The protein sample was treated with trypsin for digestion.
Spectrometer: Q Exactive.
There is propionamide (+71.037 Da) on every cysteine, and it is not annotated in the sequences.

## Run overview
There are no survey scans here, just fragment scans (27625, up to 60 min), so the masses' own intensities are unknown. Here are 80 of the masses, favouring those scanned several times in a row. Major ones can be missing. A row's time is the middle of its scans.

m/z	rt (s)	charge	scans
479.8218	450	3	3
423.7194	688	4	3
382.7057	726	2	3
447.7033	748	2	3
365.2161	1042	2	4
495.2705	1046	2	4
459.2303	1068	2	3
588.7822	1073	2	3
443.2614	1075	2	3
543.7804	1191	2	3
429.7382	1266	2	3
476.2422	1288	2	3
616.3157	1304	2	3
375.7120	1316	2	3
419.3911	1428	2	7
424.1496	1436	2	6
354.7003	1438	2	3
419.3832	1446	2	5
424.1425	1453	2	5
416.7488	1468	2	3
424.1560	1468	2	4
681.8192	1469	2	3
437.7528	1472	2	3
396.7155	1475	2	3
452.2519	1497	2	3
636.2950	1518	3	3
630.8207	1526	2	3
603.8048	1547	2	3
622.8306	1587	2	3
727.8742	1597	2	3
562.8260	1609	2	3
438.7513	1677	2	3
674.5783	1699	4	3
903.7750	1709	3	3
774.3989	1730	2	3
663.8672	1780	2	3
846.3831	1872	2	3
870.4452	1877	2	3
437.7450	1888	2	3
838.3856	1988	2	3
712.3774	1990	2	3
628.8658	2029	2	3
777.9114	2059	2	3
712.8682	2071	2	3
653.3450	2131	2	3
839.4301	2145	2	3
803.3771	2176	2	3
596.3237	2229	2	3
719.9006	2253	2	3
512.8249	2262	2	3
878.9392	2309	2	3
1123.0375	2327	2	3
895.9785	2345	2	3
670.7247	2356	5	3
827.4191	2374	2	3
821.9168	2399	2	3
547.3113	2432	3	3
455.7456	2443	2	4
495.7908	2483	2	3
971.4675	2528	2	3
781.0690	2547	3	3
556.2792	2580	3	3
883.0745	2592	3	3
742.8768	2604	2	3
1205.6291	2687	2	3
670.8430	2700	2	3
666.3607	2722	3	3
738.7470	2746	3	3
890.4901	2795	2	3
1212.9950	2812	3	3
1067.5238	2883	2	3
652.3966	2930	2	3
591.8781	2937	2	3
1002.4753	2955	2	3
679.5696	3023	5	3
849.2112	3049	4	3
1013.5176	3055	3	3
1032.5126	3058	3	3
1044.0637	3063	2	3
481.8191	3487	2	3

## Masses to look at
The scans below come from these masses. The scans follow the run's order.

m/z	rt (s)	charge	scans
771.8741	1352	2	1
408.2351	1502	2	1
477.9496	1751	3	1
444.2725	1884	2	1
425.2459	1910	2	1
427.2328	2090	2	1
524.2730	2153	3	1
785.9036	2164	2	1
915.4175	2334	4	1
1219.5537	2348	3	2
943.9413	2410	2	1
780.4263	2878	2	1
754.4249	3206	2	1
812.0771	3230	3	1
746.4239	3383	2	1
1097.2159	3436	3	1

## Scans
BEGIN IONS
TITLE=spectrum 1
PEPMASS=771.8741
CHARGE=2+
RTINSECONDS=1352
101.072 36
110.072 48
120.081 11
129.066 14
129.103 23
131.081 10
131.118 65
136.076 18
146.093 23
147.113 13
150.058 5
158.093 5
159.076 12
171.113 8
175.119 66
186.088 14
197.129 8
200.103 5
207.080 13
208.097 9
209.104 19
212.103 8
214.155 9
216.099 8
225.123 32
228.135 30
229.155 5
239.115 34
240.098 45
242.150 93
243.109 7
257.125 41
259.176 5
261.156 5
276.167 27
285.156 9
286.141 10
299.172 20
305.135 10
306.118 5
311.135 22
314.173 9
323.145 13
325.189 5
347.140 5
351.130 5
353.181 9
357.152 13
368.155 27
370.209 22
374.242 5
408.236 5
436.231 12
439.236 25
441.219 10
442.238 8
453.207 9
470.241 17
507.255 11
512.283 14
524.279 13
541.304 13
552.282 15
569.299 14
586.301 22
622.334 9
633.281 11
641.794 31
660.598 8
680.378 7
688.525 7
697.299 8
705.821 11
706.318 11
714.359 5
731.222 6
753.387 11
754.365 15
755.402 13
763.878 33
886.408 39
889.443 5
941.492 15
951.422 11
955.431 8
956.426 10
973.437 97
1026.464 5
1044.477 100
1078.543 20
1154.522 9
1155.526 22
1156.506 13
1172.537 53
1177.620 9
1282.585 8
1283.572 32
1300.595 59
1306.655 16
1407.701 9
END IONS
Best candidate: LQQQASDGQFYTR isolated at M+1 (0.99)
Peak labels: 101.072 = Q immonium, 120.081 = F immonium, 131.081 = int AS-CO, 136.076 = Y immonium, 158.093 = y1-NH3, 159.076 = int AS, 175.119 = y1, 186.088 = int GQ, 200.103 = int QA, 214.155 = a2, 225.123 = b2-NH3, 242.150 = b2, 257.125 = int QQ, 276.167 = y2, 353.181 = b3-NH3, 370.209 = b3, 439.236 = y3, 552.282 = b5-NH3, 569.299 = b5, 586.301 = y4, 641.794 = y11-H2O++, 705.821 = y12-H2O++, 706.318 = y12-NH3++, 714.359 = y5, 886.408 = y7, 955.431 = y8-H2O, 956.426 = y8-H2O M+1, 973.437 = y8, 1026.464 = y9-H2O, 1044.477 = y9, 1154.522 = y10-H2O, 1155.526 = y10-H2O M+1, 1172.537 = y10, 1282.585 = y11-H2O, 1283.572 = y11-NH3, 1300.595 = y11

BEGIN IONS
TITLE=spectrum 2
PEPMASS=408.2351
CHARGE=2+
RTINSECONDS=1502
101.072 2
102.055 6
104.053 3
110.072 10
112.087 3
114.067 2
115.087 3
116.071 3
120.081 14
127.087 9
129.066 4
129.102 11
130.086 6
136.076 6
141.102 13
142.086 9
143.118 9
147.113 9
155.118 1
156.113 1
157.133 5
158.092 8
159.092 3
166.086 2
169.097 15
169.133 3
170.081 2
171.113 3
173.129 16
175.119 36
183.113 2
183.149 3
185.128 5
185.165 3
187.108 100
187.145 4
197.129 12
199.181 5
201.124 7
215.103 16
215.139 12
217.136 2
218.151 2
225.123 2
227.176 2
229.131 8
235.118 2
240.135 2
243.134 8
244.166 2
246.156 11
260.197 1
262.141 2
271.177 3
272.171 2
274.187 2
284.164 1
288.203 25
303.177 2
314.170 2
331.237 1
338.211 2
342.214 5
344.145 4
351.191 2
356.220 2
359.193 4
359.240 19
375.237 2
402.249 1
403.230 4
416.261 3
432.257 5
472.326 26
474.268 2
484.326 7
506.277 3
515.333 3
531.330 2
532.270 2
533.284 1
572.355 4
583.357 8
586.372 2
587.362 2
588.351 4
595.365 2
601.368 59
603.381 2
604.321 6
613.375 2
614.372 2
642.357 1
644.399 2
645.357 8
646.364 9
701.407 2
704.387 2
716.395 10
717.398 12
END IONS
Best candidate: DVEIIAR (0.98)
Peak labels: 102.055 = E immonium, 112.087 = R-NH3 immonium, 157.133 = int IA-CO, 158.092 = y1-NH3, 175.119 = y1, 185.128 = int IA, 187.108 = a2, 199.181 = int II-CO, 215.103 = b2, 215.139 = int EI-CO, 225.123 = int EI-H2O, 227.176 = int II, 229.131 = y2-NH3, 243.134 = int EI, 246.156 = y2, 342.214 = y3-NH3, 344.145 = b3, 356.220 = int EII, 359.240 = y3, 472.326 = y4, 583.357 = y5-H2O, 601.368 = y5

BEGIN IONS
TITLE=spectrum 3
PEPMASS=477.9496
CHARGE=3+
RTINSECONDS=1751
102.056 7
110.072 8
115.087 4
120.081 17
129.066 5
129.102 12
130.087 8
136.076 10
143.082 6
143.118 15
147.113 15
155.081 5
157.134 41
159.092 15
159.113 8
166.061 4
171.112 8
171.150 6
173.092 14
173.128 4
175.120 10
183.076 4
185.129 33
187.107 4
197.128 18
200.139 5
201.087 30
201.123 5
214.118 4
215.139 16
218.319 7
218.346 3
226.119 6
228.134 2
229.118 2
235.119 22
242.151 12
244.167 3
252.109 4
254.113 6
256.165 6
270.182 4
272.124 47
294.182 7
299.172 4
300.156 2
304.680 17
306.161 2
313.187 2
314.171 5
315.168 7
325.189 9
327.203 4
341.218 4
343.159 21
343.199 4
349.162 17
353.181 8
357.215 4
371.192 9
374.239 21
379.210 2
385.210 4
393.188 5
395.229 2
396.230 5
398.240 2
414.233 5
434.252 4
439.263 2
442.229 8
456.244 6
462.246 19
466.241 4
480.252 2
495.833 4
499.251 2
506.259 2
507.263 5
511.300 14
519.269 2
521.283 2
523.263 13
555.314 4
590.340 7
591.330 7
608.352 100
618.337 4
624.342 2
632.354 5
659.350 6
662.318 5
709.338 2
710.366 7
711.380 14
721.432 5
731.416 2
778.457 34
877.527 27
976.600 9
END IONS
Best candidate: IAEAAVVGIPHNIK (0.99)
Peak labels: 102.056 = E immonium, 110.072 = H immonium, 129.102 = y1-H2O, 130.087 = y1-NH3, 147.113 = y1, 157.134 = a2, 185.129 = b2, 242.151 = int AAV, 254.113 = int AEA-H2O, 256.165 = int VVG, 270.182 = int AVV, 272.124 = int AEA, 304.680 = y5++, 314.171 = b3, 327.203 = int AVVG, 341.218 = int AAVV, 343.159 = int AEAA, 349.162 = int PHN, 357.215 = y3-NH3, 371.192 = int EAAV, 374.239 = y3, 385.210 = b4, 439.263 = y8++, 456.244 = b5, 462.246 = int IPHN, 511.300 = y4, 555.314 = b6, 591.330 = y5-NH3, 608.352 = y5, 721.432 = y6, 778.457 = y7, 877.527 = y8, 976.600 = y9

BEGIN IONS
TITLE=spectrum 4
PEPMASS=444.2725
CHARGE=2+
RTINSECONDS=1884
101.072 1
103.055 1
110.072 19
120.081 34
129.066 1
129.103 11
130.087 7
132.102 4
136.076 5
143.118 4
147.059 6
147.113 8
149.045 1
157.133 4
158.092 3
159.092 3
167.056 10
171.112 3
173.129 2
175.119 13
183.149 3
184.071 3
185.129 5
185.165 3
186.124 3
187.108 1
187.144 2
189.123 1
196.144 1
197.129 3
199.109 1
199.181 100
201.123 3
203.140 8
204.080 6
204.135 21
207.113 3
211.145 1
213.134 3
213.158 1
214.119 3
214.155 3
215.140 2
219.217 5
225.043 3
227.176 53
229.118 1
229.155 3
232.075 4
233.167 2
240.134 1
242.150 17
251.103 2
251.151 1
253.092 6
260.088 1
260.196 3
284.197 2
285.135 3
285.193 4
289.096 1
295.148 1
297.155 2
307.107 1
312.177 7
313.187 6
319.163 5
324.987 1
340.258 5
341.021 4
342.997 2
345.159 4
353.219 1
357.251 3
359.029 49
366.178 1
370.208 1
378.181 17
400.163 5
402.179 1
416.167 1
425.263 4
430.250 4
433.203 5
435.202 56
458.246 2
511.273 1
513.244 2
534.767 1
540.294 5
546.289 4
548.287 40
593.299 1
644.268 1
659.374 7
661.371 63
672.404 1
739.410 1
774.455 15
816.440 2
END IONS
Best candidate: ILLIGCGK (0.99)
Peak labels: 129.103 = y1-H2O, 130.087 = y1-NH3, 143.118 = int IG-CO, 147.113 = y1, 171.112 = int IG, 186.124 = y2-H2O, 187.108 = y2-NH3, 199.181 = a2, 204.080 = int GC-CO, 204.135 = y2, 227.176 = b2, 232.075 = int GC, 284.197 = int LIG, 289.096 = int GCG, 340.258 = b3, 345.159 = int IGC, 378.181 = y3, 402.179 = int IGCG, 435.202 = y4, 458.246 = int LIGC, 548.287 = y5, 661.371 = y6, 774.455 = y7

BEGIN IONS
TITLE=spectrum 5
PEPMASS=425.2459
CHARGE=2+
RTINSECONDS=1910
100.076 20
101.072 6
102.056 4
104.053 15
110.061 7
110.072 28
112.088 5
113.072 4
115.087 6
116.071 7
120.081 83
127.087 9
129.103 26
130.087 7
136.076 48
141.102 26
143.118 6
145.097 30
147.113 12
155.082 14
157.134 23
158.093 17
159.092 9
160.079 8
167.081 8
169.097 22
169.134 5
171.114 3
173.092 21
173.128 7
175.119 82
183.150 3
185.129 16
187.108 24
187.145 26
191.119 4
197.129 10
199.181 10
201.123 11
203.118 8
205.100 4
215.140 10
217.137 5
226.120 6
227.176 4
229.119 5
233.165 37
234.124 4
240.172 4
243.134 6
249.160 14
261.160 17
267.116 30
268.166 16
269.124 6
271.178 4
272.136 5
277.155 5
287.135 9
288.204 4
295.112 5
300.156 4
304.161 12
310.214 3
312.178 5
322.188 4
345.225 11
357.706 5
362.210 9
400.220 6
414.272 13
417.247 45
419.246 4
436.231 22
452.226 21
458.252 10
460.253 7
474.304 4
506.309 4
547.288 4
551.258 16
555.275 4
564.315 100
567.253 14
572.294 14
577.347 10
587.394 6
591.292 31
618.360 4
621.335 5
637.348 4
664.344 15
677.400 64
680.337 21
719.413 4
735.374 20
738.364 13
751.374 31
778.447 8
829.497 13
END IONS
Best candidate: ATLFLER (0.99)
Peak labels: 102.056 = E immonium, 112.088 = R-NH3 immonium, 120.081 = F immonium, 145.097 = a2, 155.082 = b2-H2O, 158.093 = y1-NH3, 173.092 = b2, 175.119 = y1, 268.166 = b3-H2O, 287.135 = y2-NH3, 304.161 = y2, 362.210 = int TLF, 400.220 = y3-NH3, 417.247 = y3, 547.288 = y4-NH3, 564.315 = y4, 677.400 = y5, 778.447 = y6

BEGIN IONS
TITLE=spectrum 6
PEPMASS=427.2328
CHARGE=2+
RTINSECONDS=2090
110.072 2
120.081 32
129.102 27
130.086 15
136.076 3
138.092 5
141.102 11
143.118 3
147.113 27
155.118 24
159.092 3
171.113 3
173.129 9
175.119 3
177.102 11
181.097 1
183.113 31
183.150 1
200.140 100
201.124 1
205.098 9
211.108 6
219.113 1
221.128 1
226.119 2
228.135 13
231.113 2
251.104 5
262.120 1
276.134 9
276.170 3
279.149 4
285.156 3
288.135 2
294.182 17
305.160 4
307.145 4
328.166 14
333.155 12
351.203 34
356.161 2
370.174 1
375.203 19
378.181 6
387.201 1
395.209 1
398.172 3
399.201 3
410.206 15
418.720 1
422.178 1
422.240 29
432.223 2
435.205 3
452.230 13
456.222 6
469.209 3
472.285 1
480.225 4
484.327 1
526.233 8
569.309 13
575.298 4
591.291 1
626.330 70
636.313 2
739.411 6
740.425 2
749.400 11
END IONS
Best candidate: NLGFAGFK (0.99)
Peak labels: 120.081 = F immonium, 129.102 = y1-H2O, 130.086 = y1-NH3, 143.118 = int LG-CO, 147.113 = y1, 171.113 = int LG, 177.102 = int GF-CO, 200.140 = a2, 205.098 = int GF, 211.108 = b2-NH3, 219.113 = int FA, 228.135 = b2, 276.134 = int GFA, 276.170 = y2-H2O, 285.156 = b3, 294.182 = y2, 333.155 = int GFAG, 351.203 = y3, 418.720 = p-NH3++, 422.240 = y4, 432.223 = b4, 569.309 = y5, 626.330 = y6, 739.411 = y7

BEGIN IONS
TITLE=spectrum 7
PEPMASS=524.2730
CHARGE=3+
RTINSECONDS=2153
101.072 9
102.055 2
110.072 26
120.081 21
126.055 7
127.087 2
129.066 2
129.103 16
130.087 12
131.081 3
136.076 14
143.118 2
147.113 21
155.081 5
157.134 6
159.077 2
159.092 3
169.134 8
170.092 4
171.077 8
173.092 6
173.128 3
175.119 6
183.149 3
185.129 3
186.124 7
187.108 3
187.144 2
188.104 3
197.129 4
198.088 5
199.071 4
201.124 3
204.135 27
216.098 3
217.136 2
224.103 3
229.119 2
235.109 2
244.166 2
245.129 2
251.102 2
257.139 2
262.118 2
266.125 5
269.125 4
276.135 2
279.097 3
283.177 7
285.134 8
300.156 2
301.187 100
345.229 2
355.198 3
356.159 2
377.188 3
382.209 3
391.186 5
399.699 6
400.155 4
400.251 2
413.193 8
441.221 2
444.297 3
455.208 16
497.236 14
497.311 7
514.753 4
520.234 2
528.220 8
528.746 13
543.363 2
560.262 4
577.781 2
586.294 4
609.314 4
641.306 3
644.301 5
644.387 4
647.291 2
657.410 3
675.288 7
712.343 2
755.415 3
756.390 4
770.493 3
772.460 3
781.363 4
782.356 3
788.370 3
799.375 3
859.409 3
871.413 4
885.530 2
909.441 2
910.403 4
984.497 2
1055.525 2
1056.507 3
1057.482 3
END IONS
Best candidate: QSALDFHQFPVPGK (0.99)
Peak labels: 101.072 = a1, 110.072 = H immonium, 120.081 = F immonium, 127.087 = int PG-CO, 129.103 = y1-H2O, 130.087 = y1-NH3, 131.081 = int SA-CO, 147.113 = y1, 155.081 = int PG, 157.134 = int AL-CO, 159.077 = int SA, 169.134 = int PV-CO, 185.129 = int AL, 186.124 = y2-H2O, 187.108 = y2-NH3, 188.104 = a2, 197.129 = int PV, 198.088 = b2-H2O, 199.071 = b2-NH3, 201.124 = int LD-CO, 204.135 = y2, 216.098 = b2, 229.119 = int LD, 245.129 = int FP, 257.139 = int FH-CO, 266.125 = int HQ, 269.125 = b3-H2O, 276.135 = int QF, 283.177 = y3-H2O, 285.134 = int FH, 300.156 = int ALD, 301.187 = y3, 382.209 = b4-H2O, 391.186 = b7-H2O++, 400.251 = y4, 413.193 = int FHQ, 455.208 = b8-H2O++, 497.236 = b5-H2O, 497.311 = y5, 528.220 = int DFHQ, 528.746 = b9-H2O++, 560.262 = int FHQF, 577.781 = y10-NH3++, 586.294 = y10++, 644.301 = b6-H2O, 644.387 = y6, 755.415 = y7-NH3, 781.363 = b7-H2O, 782.356 = b7-NH3, 799.375 = b7, 910.403 = b8-NH3, 1057.482 = b9-NH3

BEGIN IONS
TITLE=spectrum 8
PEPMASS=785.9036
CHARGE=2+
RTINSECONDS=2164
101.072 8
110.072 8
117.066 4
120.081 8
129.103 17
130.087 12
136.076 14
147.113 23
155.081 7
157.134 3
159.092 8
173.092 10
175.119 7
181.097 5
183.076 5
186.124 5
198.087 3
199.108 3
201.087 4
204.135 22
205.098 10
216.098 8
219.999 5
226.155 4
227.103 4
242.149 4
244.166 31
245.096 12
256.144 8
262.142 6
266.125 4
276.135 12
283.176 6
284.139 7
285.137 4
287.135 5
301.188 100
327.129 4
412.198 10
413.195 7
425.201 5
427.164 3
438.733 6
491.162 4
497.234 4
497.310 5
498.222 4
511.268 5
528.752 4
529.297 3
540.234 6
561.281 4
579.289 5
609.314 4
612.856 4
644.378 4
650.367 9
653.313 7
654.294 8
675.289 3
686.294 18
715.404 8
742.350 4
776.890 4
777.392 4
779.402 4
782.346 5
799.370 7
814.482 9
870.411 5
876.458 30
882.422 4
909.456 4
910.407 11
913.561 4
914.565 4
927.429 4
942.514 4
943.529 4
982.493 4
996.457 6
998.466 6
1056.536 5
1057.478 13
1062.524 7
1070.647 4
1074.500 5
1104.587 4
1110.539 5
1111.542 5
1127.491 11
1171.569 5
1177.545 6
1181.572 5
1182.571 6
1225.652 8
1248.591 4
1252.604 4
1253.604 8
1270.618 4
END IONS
Same neutral mass as scan 7, in a different charge state and at about the same time. The peaks in common include scan 7's b2, b7, y1, y2, y3, y5 and y6.
Best candidate: QSALDFHQFPVPGK (0.99)
Peak labels: 101.072 = a1, 110.072 = H immonium, 120.081 = F immonium, 129.103 = y1-H2O, 130.087 = y1-NH3, 147.113 = y1, 186.124 = y2-H2O, 198.087 = b2-H2O, 204.135 = y2, 216.098 = b2, 283.176 = y3-H2O, 287.135 = b3, 301.188 = y3, 413.195 = int FHQ, 497.234 = b5-H2O, 497.310 = y5, 498.222 = b5-NH3, 528.752 = b9-H2O++, 644.378 = y6, 777.392 = p-NH3++, 782.346 = b7-NH3, 799.370 = b7, 910.407 = b8-NH3, 927.429 = b8, 1057.478 = b9-NH3, 1074.500 = b9, 1252.604 = b11-H2O, 1253.604 = b11-NH3, 1270.618 = b11

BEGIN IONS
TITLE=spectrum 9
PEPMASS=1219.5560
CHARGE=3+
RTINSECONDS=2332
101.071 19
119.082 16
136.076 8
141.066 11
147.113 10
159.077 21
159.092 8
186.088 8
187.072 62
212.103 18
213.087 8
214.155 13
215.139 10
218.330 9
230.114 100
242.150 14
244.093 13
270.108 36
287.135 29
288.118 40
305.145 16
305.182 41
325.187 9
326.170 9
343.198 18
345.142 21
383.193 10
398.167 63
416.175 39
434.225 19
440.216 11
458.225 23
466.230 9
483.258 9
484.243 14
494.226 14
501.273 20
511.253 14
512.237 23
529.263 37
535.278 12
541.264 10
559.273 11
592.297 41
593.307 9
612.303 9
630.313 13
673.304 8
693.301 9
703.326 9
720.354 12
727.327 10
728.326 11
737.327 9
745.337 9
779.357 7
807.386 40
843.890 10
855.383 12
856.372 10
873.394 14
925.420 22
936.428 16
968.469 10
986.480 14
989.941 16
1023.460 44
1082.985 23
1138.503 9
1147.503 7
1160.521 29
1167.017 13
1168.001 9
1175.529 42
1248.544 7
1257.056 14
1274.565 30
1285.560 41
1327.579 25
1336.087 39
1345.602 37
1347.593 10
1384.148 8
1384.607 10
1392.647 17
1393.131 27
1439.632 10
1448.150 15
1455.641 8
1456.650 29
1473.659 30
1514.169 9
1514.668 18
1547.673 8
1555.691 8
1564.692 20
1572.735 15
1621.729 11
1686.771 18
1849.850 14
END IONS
Best candidate: GETQITDQLTGYGQWEYNVQANHSESQGTEGTK (0.99)
Peak labels: 101.071 = Q immonium, 136.076 = Y immonium, 147.113 = y1, 159.077 = a2, 159.092 = W immonium, 186.088 = int GQ, 187.072 = b2, 212.103 = int TQ-H2O, 214.155 = int QI-CO, 215.139 = int IT, 230.114 = int TQ, 242.150 = int QI, 244.093 = int DQ, 270.108 = b3-H2O, 287.135 = int QGT, 288.118 = b3, 305.182 = y3, 325.187 = int TQI-H2O, 343.198 = int TQI, 345.142 = int TDQ, 398.167 = b4-H2O, 416.175 = b4, 434.225 = y4, 458.225 = int QITD, 511.253 = b5-H2O, 512.237 = y10++, 529.263 = b5, 535.278 = y5, 592.297 = y6, 612.303 = b6-H2O, 630.313 = b6, 673.304 = y13++, 703.326 = y7-NH3, 720.354 = y7, 727.327 = b7-H2O, 728.326 = y14-H2O++, 737.327 = y14++, 745.337 = b7, 807.386 = y8, 843.890 = y16++, 855.383 = b8-H2O, 856.372 = b8-NH3, 873.394 = b8, 925.420 = y17++, 936.428 = y9, 968.469 = b9-H2O, 986.480 = b9, 989.941 = y18++, 1023.460 = y10, 1082.985 = y19++, 1138.503 = y20-NH3++, 1160.521 = y11, 1167.017 = y21-NH3++, 1175.529 = y21++, 1248.544 = y22-NH3++, 1257.056 = y22++, 1274.565 = y12, 1285.560 = y23++, 1327.579 = y13-H2O, 1336.087 = y24++, 1345.602 = y13, 1448.150 = y26-NH3++, 1455.641 = y14-H2O, 1456.650 = y26++, 1473.659 = y14, 1514.169 = y27++, 1514.668 = y27++ M+1, 1555.691 = y15-NH3, 1564.692 = y28++, 1572.735 = y15, 1686.771 = y16, 1849.850 = y17

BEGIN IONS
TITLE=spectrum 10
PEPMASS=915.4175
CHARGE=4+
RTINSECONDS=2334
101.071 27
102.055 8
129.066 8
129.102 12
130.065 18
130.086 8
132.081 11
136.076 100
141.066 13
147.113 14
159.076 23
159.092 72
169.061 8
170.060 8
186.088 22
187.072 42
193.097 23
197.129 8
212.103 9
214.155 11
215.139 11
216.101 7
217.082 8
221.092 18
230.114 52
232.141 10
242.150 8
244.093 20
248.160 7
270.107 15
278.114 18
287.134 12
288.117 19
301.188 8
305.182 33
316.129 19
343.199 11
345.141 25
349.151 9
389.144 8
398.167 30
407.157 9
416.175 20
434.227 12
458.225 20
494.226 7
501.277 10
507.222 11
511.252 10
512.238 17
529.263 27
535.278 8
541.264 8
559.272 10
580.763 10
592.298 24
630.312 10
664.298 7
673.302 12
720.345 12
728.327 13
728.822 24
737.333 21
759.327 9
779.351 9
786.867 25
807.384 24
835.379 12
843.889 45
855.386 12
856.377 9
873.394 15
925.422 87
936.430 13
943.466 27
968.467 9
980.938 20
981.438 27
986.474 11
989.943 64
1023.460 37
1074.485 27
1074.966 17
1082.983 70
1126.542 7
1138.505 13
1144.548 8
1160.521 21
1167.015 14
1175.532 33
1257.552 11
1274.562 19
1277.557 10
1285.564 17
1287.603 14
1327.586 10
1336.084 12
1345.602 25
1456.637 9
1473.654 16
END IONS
Best candidate: GETQITDQLTGYGQWEYNVQANHSESQGTEGTK isolated at M+2 (0.99)
Peak labels: 101.071 = Q immonium, 102.055 = E immonium, 129.102 = y1-H2O, 130.086 = y1-NH3, 136.076 = Y immonium, 147.113 = y1, 159.076 = a2, 159.092 = W immonium, 169.061 = b2-H2O, 186.088 = int GQ, 187.072 = b2, 193.097 = int GY-CO, 197.129 = int IT-H2O, 212.103 = int TQ-H2O, 214.155 = int QI-CO, 215.139 = int IT, 217.082 = int TD, 221.092 = int GY, 230.114 = int TQ, 242.150 = int QI, 244.093 = int DQ, 248.160 = y2, 270.107 = b3-H2O, 278.114 = int YN, 287.134 = int QGT, 288.117 = b3, 305.182 = y3, 316.129 = int WE, 343.199 = int TQI, 345.141 = int TDQ, 349.151 = int YGQ, 389.144 = int EYN-H2O, 398.167 = b4-H2O, 407.157 = int EYN, 416.175 = b4, 434.227 = y4, 458.225 = int QITD, 511.252 = b5-H2O, 512.238 = y10++, 529.263 = b5, 535.278 = y5, 580.763 = y11++, 592.298 = y6, 630.312 = b6, 664.298 = y13-H2O++, 673.302 = y13++, 720.345 = y7, 728.327 = y14-H2O++, 728.822 = y14-NH3++, 737.333 = y14++, 786.867 = y15++, 807.384 = y8, 835.379 = y16-NH3++, 843.889 = y16++, 855.386 = b8-H2O, 856.377 = b8-NH3, 873.394 = b8, 925.422 = y17++, 936.430 = y9, 968.467 = b9-H2O, 980.938 = y18-H2O++, 981.438 = y18-NH3++, 986.474 = b9, 989.943 = y18++, 1023.460 = y10, 1082.983 = y19++, 1126.542 = b11-H2O, 1138.505 = y20-NH3++, 1144.548 = b11, 1160.521 = y11, 1167.015 = y21-NH3++, 1175.532 = y21++, 1257.552 = y12-NH3, 1274.562 = y12, 1285.564 = y23++, 1327.586 = y13-H2O, 1336.084 = y24++, 1345.602 = y13, 1473.654 = y14

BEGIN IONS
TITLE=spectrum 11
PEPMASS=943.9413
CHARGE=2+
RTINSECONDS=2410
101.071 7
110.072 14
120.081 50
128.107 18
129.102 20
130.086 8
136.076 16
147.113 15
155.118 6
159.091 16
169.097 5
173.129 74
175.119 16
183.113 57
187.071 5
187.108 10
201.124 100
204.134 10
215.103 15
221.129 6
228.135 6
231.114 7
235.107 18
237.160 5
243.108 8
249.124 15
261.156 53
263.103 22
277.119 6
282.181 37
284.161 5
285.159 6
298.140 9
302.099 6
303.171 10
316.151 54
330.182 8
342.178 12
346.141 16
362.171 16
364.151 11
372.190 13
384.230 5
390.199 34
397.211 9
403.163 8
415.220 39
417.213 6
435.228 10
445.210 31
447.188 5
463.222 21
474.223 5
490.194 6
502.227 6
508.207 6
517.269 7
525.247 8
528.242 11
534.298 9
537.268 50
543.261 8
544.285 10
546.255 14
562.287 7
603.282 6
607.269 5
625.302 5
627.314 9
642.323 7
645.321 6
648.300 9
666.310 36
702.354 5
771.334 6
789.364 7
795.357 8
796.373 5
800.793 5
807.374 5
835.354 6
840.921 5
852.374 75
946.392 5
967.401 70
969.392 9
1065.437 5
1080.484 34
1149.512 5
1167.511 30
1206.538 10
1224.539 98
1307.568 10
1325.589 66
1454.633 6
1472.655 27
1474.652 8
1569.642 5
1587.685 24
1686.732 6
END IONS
Best candidate: VTVDFTGSIDGEEFEGGK (0.99)
Peak labels: 120.081 = F immonium, 129.102 = y1-H2O, 130.086 = y1-NH3, 147.113 = y1, 173.129 = a2, 183.113 = b2-H2O, 187.071 = int GE, 187.108 = y2-NH3, 201.124 = b2, 204.134 = y2, 215.103 = int VD, 221.129 = int FT-CO, 231.114 = int FT-H2O, 235.107 = int DF-CO, 249.124 = int FT, 261.156 = y3, 263.103 = int DF, 277.119 = int EF, 282.181 = b3-H2O, 298.140 = int TVD-H2O, 302.099 = int DGE, 316.151 = int TVD, 346.141 = int DFT-H2O, 362.171 = int VDF, 364.151 = int DFT, 372.190 = y4-H2O, 390.199 = y4, 397.211 = b4-H2O, 415.220 = b4, 463.222 = int TVDF, 537.268 = y5, 562.287 = b5, 645.321 = b6-H2O, 648.300 = y6-H2O, 666.310 = y6, 795.357 = y7, 835.354 = y8-NH3, 852.374 = y8, 967.401 = y9, 1080.484 = y10, 1149.512 = y11-H2O, 1167.511 = y11, 1206.538 = y12-H2O, 1224.539 = y12, 1307.568 = y13-H2O, 1325.589 = y13, 1454.633 = y14-H2O, 1472.655 = y14, 1587.685 = y15

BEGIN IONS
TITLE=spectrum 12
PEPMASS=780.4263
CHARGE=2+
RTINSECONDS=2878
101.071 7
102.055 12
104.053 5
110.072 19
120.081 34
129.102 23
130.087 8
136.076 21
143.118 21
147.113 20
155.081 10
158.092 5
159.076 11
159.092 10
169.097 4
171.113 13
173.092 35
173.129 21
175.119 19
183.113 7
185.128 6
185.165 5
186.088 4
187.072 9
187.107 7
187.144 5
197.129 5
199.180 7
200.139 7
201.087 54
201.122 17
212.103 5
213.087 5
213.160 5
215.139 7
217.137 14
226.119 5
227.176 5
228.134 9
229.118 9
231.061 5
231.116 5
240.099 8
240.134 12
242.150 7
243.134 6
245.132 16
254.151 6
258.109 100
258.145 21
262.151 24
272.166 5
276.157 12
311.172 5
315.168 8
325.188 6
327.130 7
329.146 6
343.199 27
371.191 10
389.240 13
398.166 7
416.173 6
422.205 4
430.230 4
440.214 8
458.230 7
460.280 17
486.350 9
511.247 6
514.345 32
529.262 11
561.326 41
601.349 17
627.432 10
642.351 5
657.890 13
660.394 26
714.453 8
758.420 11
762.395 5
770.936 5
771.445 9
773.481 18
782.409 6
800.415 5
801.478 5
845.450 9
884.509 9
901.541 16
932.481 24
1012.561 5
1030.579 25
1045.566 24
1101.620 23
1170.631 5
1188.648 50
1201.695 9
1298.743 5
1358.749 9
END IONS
Best candidate: AEGLSAEQLVTALEK isolated at M+1 (0.99)
Peak labels: 101.071 = Q immonium, 102.055 = E immonium, 129.102 = y1-H2O, 130.087 = y1-NH3, 143.118 = int GL-CO, 147.113 = y1, 159.076 = int SA, 171.113 = int GL, 173.092 = a2, 173.129 = int LS-CO, 183.113 = int LS-H2O, 185.128 = int AL, 185.165 = int LV-CO, 187.072 = int EG, 201.087 = b2, 201.122 = int LS, 213.160 = int LV, 215.139 = int LE-CO, 240.099 = b3-H2O, 242.150 = int QL, 243.134 = int LE, 258.109 = b3, 258.145 = y2-H2O, 276.157 = y2, 329.146 = int AEQ, 343.199 = a4, 371.191 = b4, 389.240 = y3, 430.230 = a5, 440.214 = b5-H2O, 458.230 = b5, 460.280 = y4, 511.247 = b6-H2O, 529.262 = b6, 561.326 = y5, 660.394 = y6, 773.481 = y7, 884.509 = y8-NH3, 901.541 = y8, 1012.561 = y9-H2O, 1030.579 = y9, 1101.620 = y10, 1170.631 = y11-H2O, 1188.648 = y11, 1358.749 = y13

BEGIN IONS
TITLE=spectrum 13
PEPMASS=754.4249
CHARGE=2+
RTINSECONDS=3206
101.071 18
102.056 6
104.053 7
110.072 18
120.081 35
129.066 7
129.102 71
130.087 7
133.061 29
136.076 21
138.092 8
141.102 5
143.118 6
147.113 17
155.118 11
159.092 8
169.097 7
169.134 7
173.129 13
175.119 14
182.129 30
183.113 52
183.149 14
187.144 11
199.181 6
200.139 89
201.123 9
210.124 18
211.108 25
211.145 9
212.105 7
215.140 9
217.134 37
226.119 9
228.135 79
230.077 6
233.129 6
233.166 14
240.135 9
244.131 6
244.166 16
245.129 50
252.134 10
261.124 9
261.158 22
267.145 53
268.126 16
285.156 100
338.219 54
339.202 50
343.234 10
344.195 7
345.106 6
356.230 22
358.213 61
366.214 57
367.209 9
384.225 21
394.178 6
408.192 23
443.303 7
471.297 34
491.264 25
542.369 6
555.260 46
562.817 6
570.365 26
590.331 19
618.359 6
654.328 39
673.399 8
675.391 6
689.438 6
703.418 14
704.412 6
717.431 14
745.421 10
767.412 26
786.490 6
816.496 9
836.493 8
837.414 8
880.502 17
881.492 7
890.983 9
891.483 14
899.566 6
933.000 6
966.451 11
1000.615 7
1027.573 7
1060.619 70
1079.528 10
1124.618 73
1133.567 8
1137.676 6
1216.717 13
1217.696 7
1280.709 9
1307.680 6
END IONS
Best candidate: QVGVPFIIVFM[+15.9949]NK (0.99)
Peak labels: 101.071 = a1, 104.053 = M immonium, 120.081 = F immonium, 129.102 = y1-H2O, 130.087 = y1-NH3, 147.113 = y1, 200.139 = a2, 210.124 = b2-H2O, 211.108 = b2-NH3, 217.134 = int PF-CO, 228.135 = b2, 244.131 = y2-NH3, 245.129 = int PF, 261.158 = y2, 267.145 = b3-H2O, 268.126 = b3-NH3, 285.156 = b3, 344.195 = y3-CH4SO, 356.230 = a4, 358.213 = int PFI, 366.214 = b4-H2O, 384.225 = b4, 394.178 = int VFM[+15.9949], 408.192 = y3, 471.297 = int PFII, 491.264 = y4-CH4SO, 555.260 = y4, 562.817 = y9++, 570.365 = int PFIIV, 590.331 = y5-CH4SO, 654.328 = y5, 703.418 = y6-CH4SO, 717.431 = int PFIIVF, 745.421 = p-H2O++, 767.412 = y6, 816.496 = y7-CH4SO, 880.502 = y7, 1027.573 = y8, 1060.619 = y9-CH4SO, 1124.618 = y9, 1216.717 = y11-CH4SO, 1280.709 = y11

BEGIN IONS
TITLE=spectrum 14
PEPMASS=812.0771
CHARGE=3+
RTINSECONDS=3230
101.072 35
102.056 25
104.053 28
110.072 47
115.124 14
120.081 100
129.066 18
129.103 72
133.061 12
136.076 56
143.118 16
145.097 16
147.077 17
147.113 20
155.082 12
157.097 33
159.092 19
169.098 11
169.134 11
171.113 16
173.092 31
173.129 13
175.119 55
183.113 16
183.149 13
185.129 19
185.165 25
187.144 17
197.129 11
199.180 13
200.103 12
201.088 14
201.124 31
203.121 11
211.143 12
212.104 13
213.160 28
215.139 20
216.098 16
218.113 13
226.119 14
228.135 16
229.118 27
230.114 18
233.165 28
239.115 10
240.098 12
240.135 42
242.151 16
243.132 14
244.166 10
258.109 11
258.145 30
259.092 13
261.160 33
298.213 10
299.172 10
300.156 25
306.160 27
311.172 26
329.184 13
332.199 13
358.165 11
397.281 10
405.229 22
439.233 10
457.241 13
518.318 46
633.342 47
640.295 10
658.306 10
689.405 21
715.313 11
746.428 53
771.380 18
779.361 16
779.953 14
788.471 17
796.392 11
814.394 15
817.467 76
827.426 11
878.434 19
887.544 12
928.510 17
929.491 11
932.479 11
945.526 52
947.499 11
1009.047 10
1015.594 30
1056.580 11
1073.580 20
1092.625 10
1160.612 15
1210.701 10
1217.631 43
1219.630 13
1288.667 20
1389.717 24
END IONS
Best candidate: GVTAGAEEVMVTAGSQQALDLVMR isolated at M+1 (0.99)
Peak labels: 101.072 = Q immonium, 102.056 = E immonium, 104.053 = M immonium, 129.103 = a2, 157.097 = b2, 175.119 = y1, 200.103 = int AGA, 203.121 = y3++, 212.104 = int TAG-H2O, 216.098 = int AGS, 230.114 = int TAG, 240.098 = int GAE-H2O, 240.135 = b3-H2O, 258.109 = int GAE, 258.145 = b3, 300.156 = int ALD, 306.160 = y2, 311.172 = b4-H2O, 329.184 = b4, 358.165 = int EEV, 405.229 = y3, 439.233 = b6-H2O, 457.241 = b6, 518.318 = y4, 633.342 = y5, 746.428 = y6, 796.392 = b9-H2O, 814.394 = b9, 817.467 = y7, 945.526 = y8, 1073.580 = y9, 1160.612 = y10, 1217.631 = y11, 1288.667 = y12, 1389.717 = y13

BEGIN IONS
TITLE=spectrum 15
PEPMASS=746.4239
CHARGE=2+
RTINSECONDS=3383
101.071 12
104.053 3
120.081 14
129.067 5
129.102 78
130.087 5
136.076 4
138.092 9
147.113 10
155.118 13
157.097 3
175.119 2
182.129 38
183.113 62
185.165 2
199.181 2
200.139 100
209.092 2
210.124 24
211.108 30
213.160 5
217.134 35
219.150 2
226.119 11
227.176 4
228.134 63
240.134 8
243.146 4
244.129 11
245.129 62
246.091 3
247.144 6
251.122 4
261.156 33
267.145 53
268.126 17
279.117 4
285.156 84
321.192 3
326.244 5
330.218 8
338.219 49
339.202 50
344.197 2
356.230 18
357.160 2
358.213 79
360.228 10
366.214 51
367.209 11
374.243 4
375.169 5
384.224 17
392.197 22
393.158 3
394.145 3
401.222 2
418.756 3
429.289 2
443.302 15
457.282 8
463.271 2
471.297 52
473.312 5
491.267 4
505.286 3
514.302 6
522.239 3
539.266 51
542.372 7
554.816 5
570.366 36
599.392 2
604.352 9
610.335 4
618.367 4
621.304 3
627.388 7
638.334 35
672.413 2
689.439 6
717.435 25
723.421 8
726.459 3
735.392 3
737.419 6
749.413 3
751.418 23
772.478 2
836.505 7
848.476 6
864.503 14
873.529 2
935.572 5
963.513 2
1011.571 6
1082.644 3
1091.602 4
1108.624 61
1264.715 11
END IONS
Relative to scan 13, this peptide measures about 16.00 Da lighter. Shared peaks include scan 13's b2, b3, b4, y1 and y2. Shifted by that mass: scan 13's y3 to 392.197, y4 to 539.266, y5 to 638.334, y6 to 751.418, y7 to 864.503.
Best candidate: QVGVPFIIVFMNK (0.99)
Peak labels: 101.071 = a1, 104.053 = M immonium, 120.081 = F immonium, 129.102 = y1-H2O, 130.087 = y1-NH3, 147.113 = y1, 157.097 = int VG, 185.165 = int IV-CO, 199.181 = int II-CO, 200.139 = a2, 210.124 = b2-H2O, 211.108 = b2-NH3, 213.160 = int IV, 217.134 = int PF-CO, 219.150 = int VF-CO, 227.176 = int II, 228.134 = b2, 243.146 = y2-H2O, 244.129 = y2-NH3, 245.129 = int PF, 246.091 = int MN, 247.144 = int VF, 251.122 = int FM-CO, 261.156 = y2, 267.145 = b3-H2O, 279.117 = int FM, 285.156 = b3, 326.244 = int IIV, 344.197 = int VPF, 356.230 = a4, 358.213 = int PFI, 360.228 = int IVF, 366.214 = b4-H2O, 374.243 = int FII, 375.169 = y3-NH3, 384.224 = b4, 392.197 = y3, 393.158 = int FMN, 401.222 = int GVPF, 457.282 = int VPFI, 463.271 = b5-H2O, 471.297 = int PFII, 473.312 = int FIIV, 491.267 = int IVFM, 522.239 = y4-NH3, 539.266 = y4, 554.816 = y9++, 570.366 = int PFIIV, 604.352 = y10++, 610.335 = b6-H2O, 621.304 = y5-NH3, 638.334 = y5, 717.435 = int PFIIVF, 723.421 = b7-H2O, 737.419 = p-H2O++, 751.418 = y6, 836.505 = b8-H2O, 864.503 = y7, 935.572 = b9-H2O, 1011.571 = y8, 1082.644 = b10-H2O, 1091.602 = y9-NH3, 1108.624 = y9, 1264.715 = y11

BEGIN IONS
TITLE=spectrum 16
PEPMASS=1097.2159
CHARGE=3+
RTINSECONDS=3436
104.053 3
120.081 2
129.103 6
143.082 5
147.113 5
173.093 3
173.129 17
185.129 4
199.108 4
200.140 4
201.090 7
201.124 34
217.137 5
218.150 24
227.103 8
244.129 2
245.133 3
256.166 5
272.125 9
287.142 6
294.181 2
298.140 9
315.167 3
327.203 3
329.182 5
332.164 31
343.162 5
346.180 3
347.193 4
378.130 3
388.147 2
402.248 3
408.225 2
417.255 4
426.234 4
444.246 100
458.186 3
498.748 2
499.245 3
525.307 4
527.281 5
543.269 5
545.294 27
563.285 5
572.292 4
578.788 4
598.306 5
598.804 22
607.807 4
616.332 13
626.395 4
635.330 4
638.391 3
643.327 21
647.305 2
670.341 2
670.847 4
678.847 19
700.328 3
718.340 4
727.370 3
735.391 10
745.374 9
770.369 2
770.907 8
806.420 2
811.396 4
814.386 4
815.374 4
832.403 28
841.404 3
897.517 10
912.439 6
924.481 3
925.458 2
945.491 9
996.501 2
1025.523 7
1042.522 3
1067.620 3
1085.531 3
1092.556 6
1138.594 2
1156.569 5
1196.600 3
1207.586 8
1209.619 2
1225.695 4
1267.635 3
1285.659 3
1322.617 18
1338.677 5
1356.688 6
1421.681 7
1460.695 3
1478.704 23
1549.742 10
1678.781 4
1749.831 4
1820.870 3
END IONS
Best candidate: TVMITGDNPLTAAAIAAEAGVDDFLSEATPEAK (0.99)
Peak labels: 104.053 = M immonium, 120.081 = F immonium, 129.103 = y1-H2O, 143.082 = int AA, 147.113 = y1, 173.093 = int TA, 173.129 = a2, 185.129 = int AI, 199.108 = int TP, 200.140 = y2-H2O, 201.124 = b2, 217.137 = int MI-CO, 218.150 = y2, 227.103 = int PE, 244.129 = int TAA, 245.133 = int MI, 256.166 = int AAI, 272.125 = int AAE, 298.140 = int PEA, 315.167 = int TAAA, 327.203 = int AAAI, 329.182 = y3-H2O, 332.164 = b3, 343.162 = int AAEA, 346.180 = int MIT, 347.193 = y3, 378.130 = int DDF, 388.147 = int TGDN, 426.234 = y4-H2O, 444.246 = y4, 525.307 = int PLTAAA, 527.281 = y5-H2O, 545.294 = y5, 616.332 = y6, 718.340 = b7, 727.370 = y7-H2O, 745.374 = y7, 945.491 = y9, 1042.522 = b10, 1092.556 = y10, 1196.600 = b12-H2O, 1207.586 = y11, 1267.635 = b13-H2O, 1285.659 = b13, 1322.617 = y12, 1338.677 = b14-H2O, 1356.688 = b14, 1421.681 = y13, 1460.695 = y14-H2O, 1478.704 = y14, 1549.742 = y15, 1678.781 = y16, 1749.831 = y17, 1820.870 = y18

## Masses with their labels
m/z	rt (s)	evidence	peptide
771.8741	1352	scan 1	LQQQASDGQFYTR isolated at M+1
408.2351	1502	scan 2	DVEIIAR
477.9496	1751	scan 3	IAEAAVVGIPHNIK
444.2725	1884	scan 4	ILLIGCGK
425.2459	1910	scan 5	ATLFLER
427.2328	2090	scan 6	NLGFAGFK
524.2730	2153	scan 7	QSALDFHQFPVPGK
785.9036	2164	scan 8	QSALDFHQFPVPGK
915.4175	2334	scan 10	GETQITDQLTGYGQWEYNVQANHSESQGTEGTK isolated at M+2
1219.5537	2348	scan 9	GETQITDQLTGYGQWEYNVQANHSESQGTEGTK
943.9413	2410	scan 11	VTVDFTGSIDGEEFEGGK
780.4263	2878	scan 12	AEGLSAEQLVTALEK isolated at M+1
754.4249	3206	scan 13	QVGVPFIIVFM[+15.9949]NK
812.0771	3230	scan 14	GVTAGAEEVMVTAGSQQALDLVMR isolated at M+1
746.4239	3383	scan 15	QVGVPFIIVFMNK
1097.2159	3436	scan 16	TVMITGDNPLTAAAIAAEAGVDDFLSEATPEAK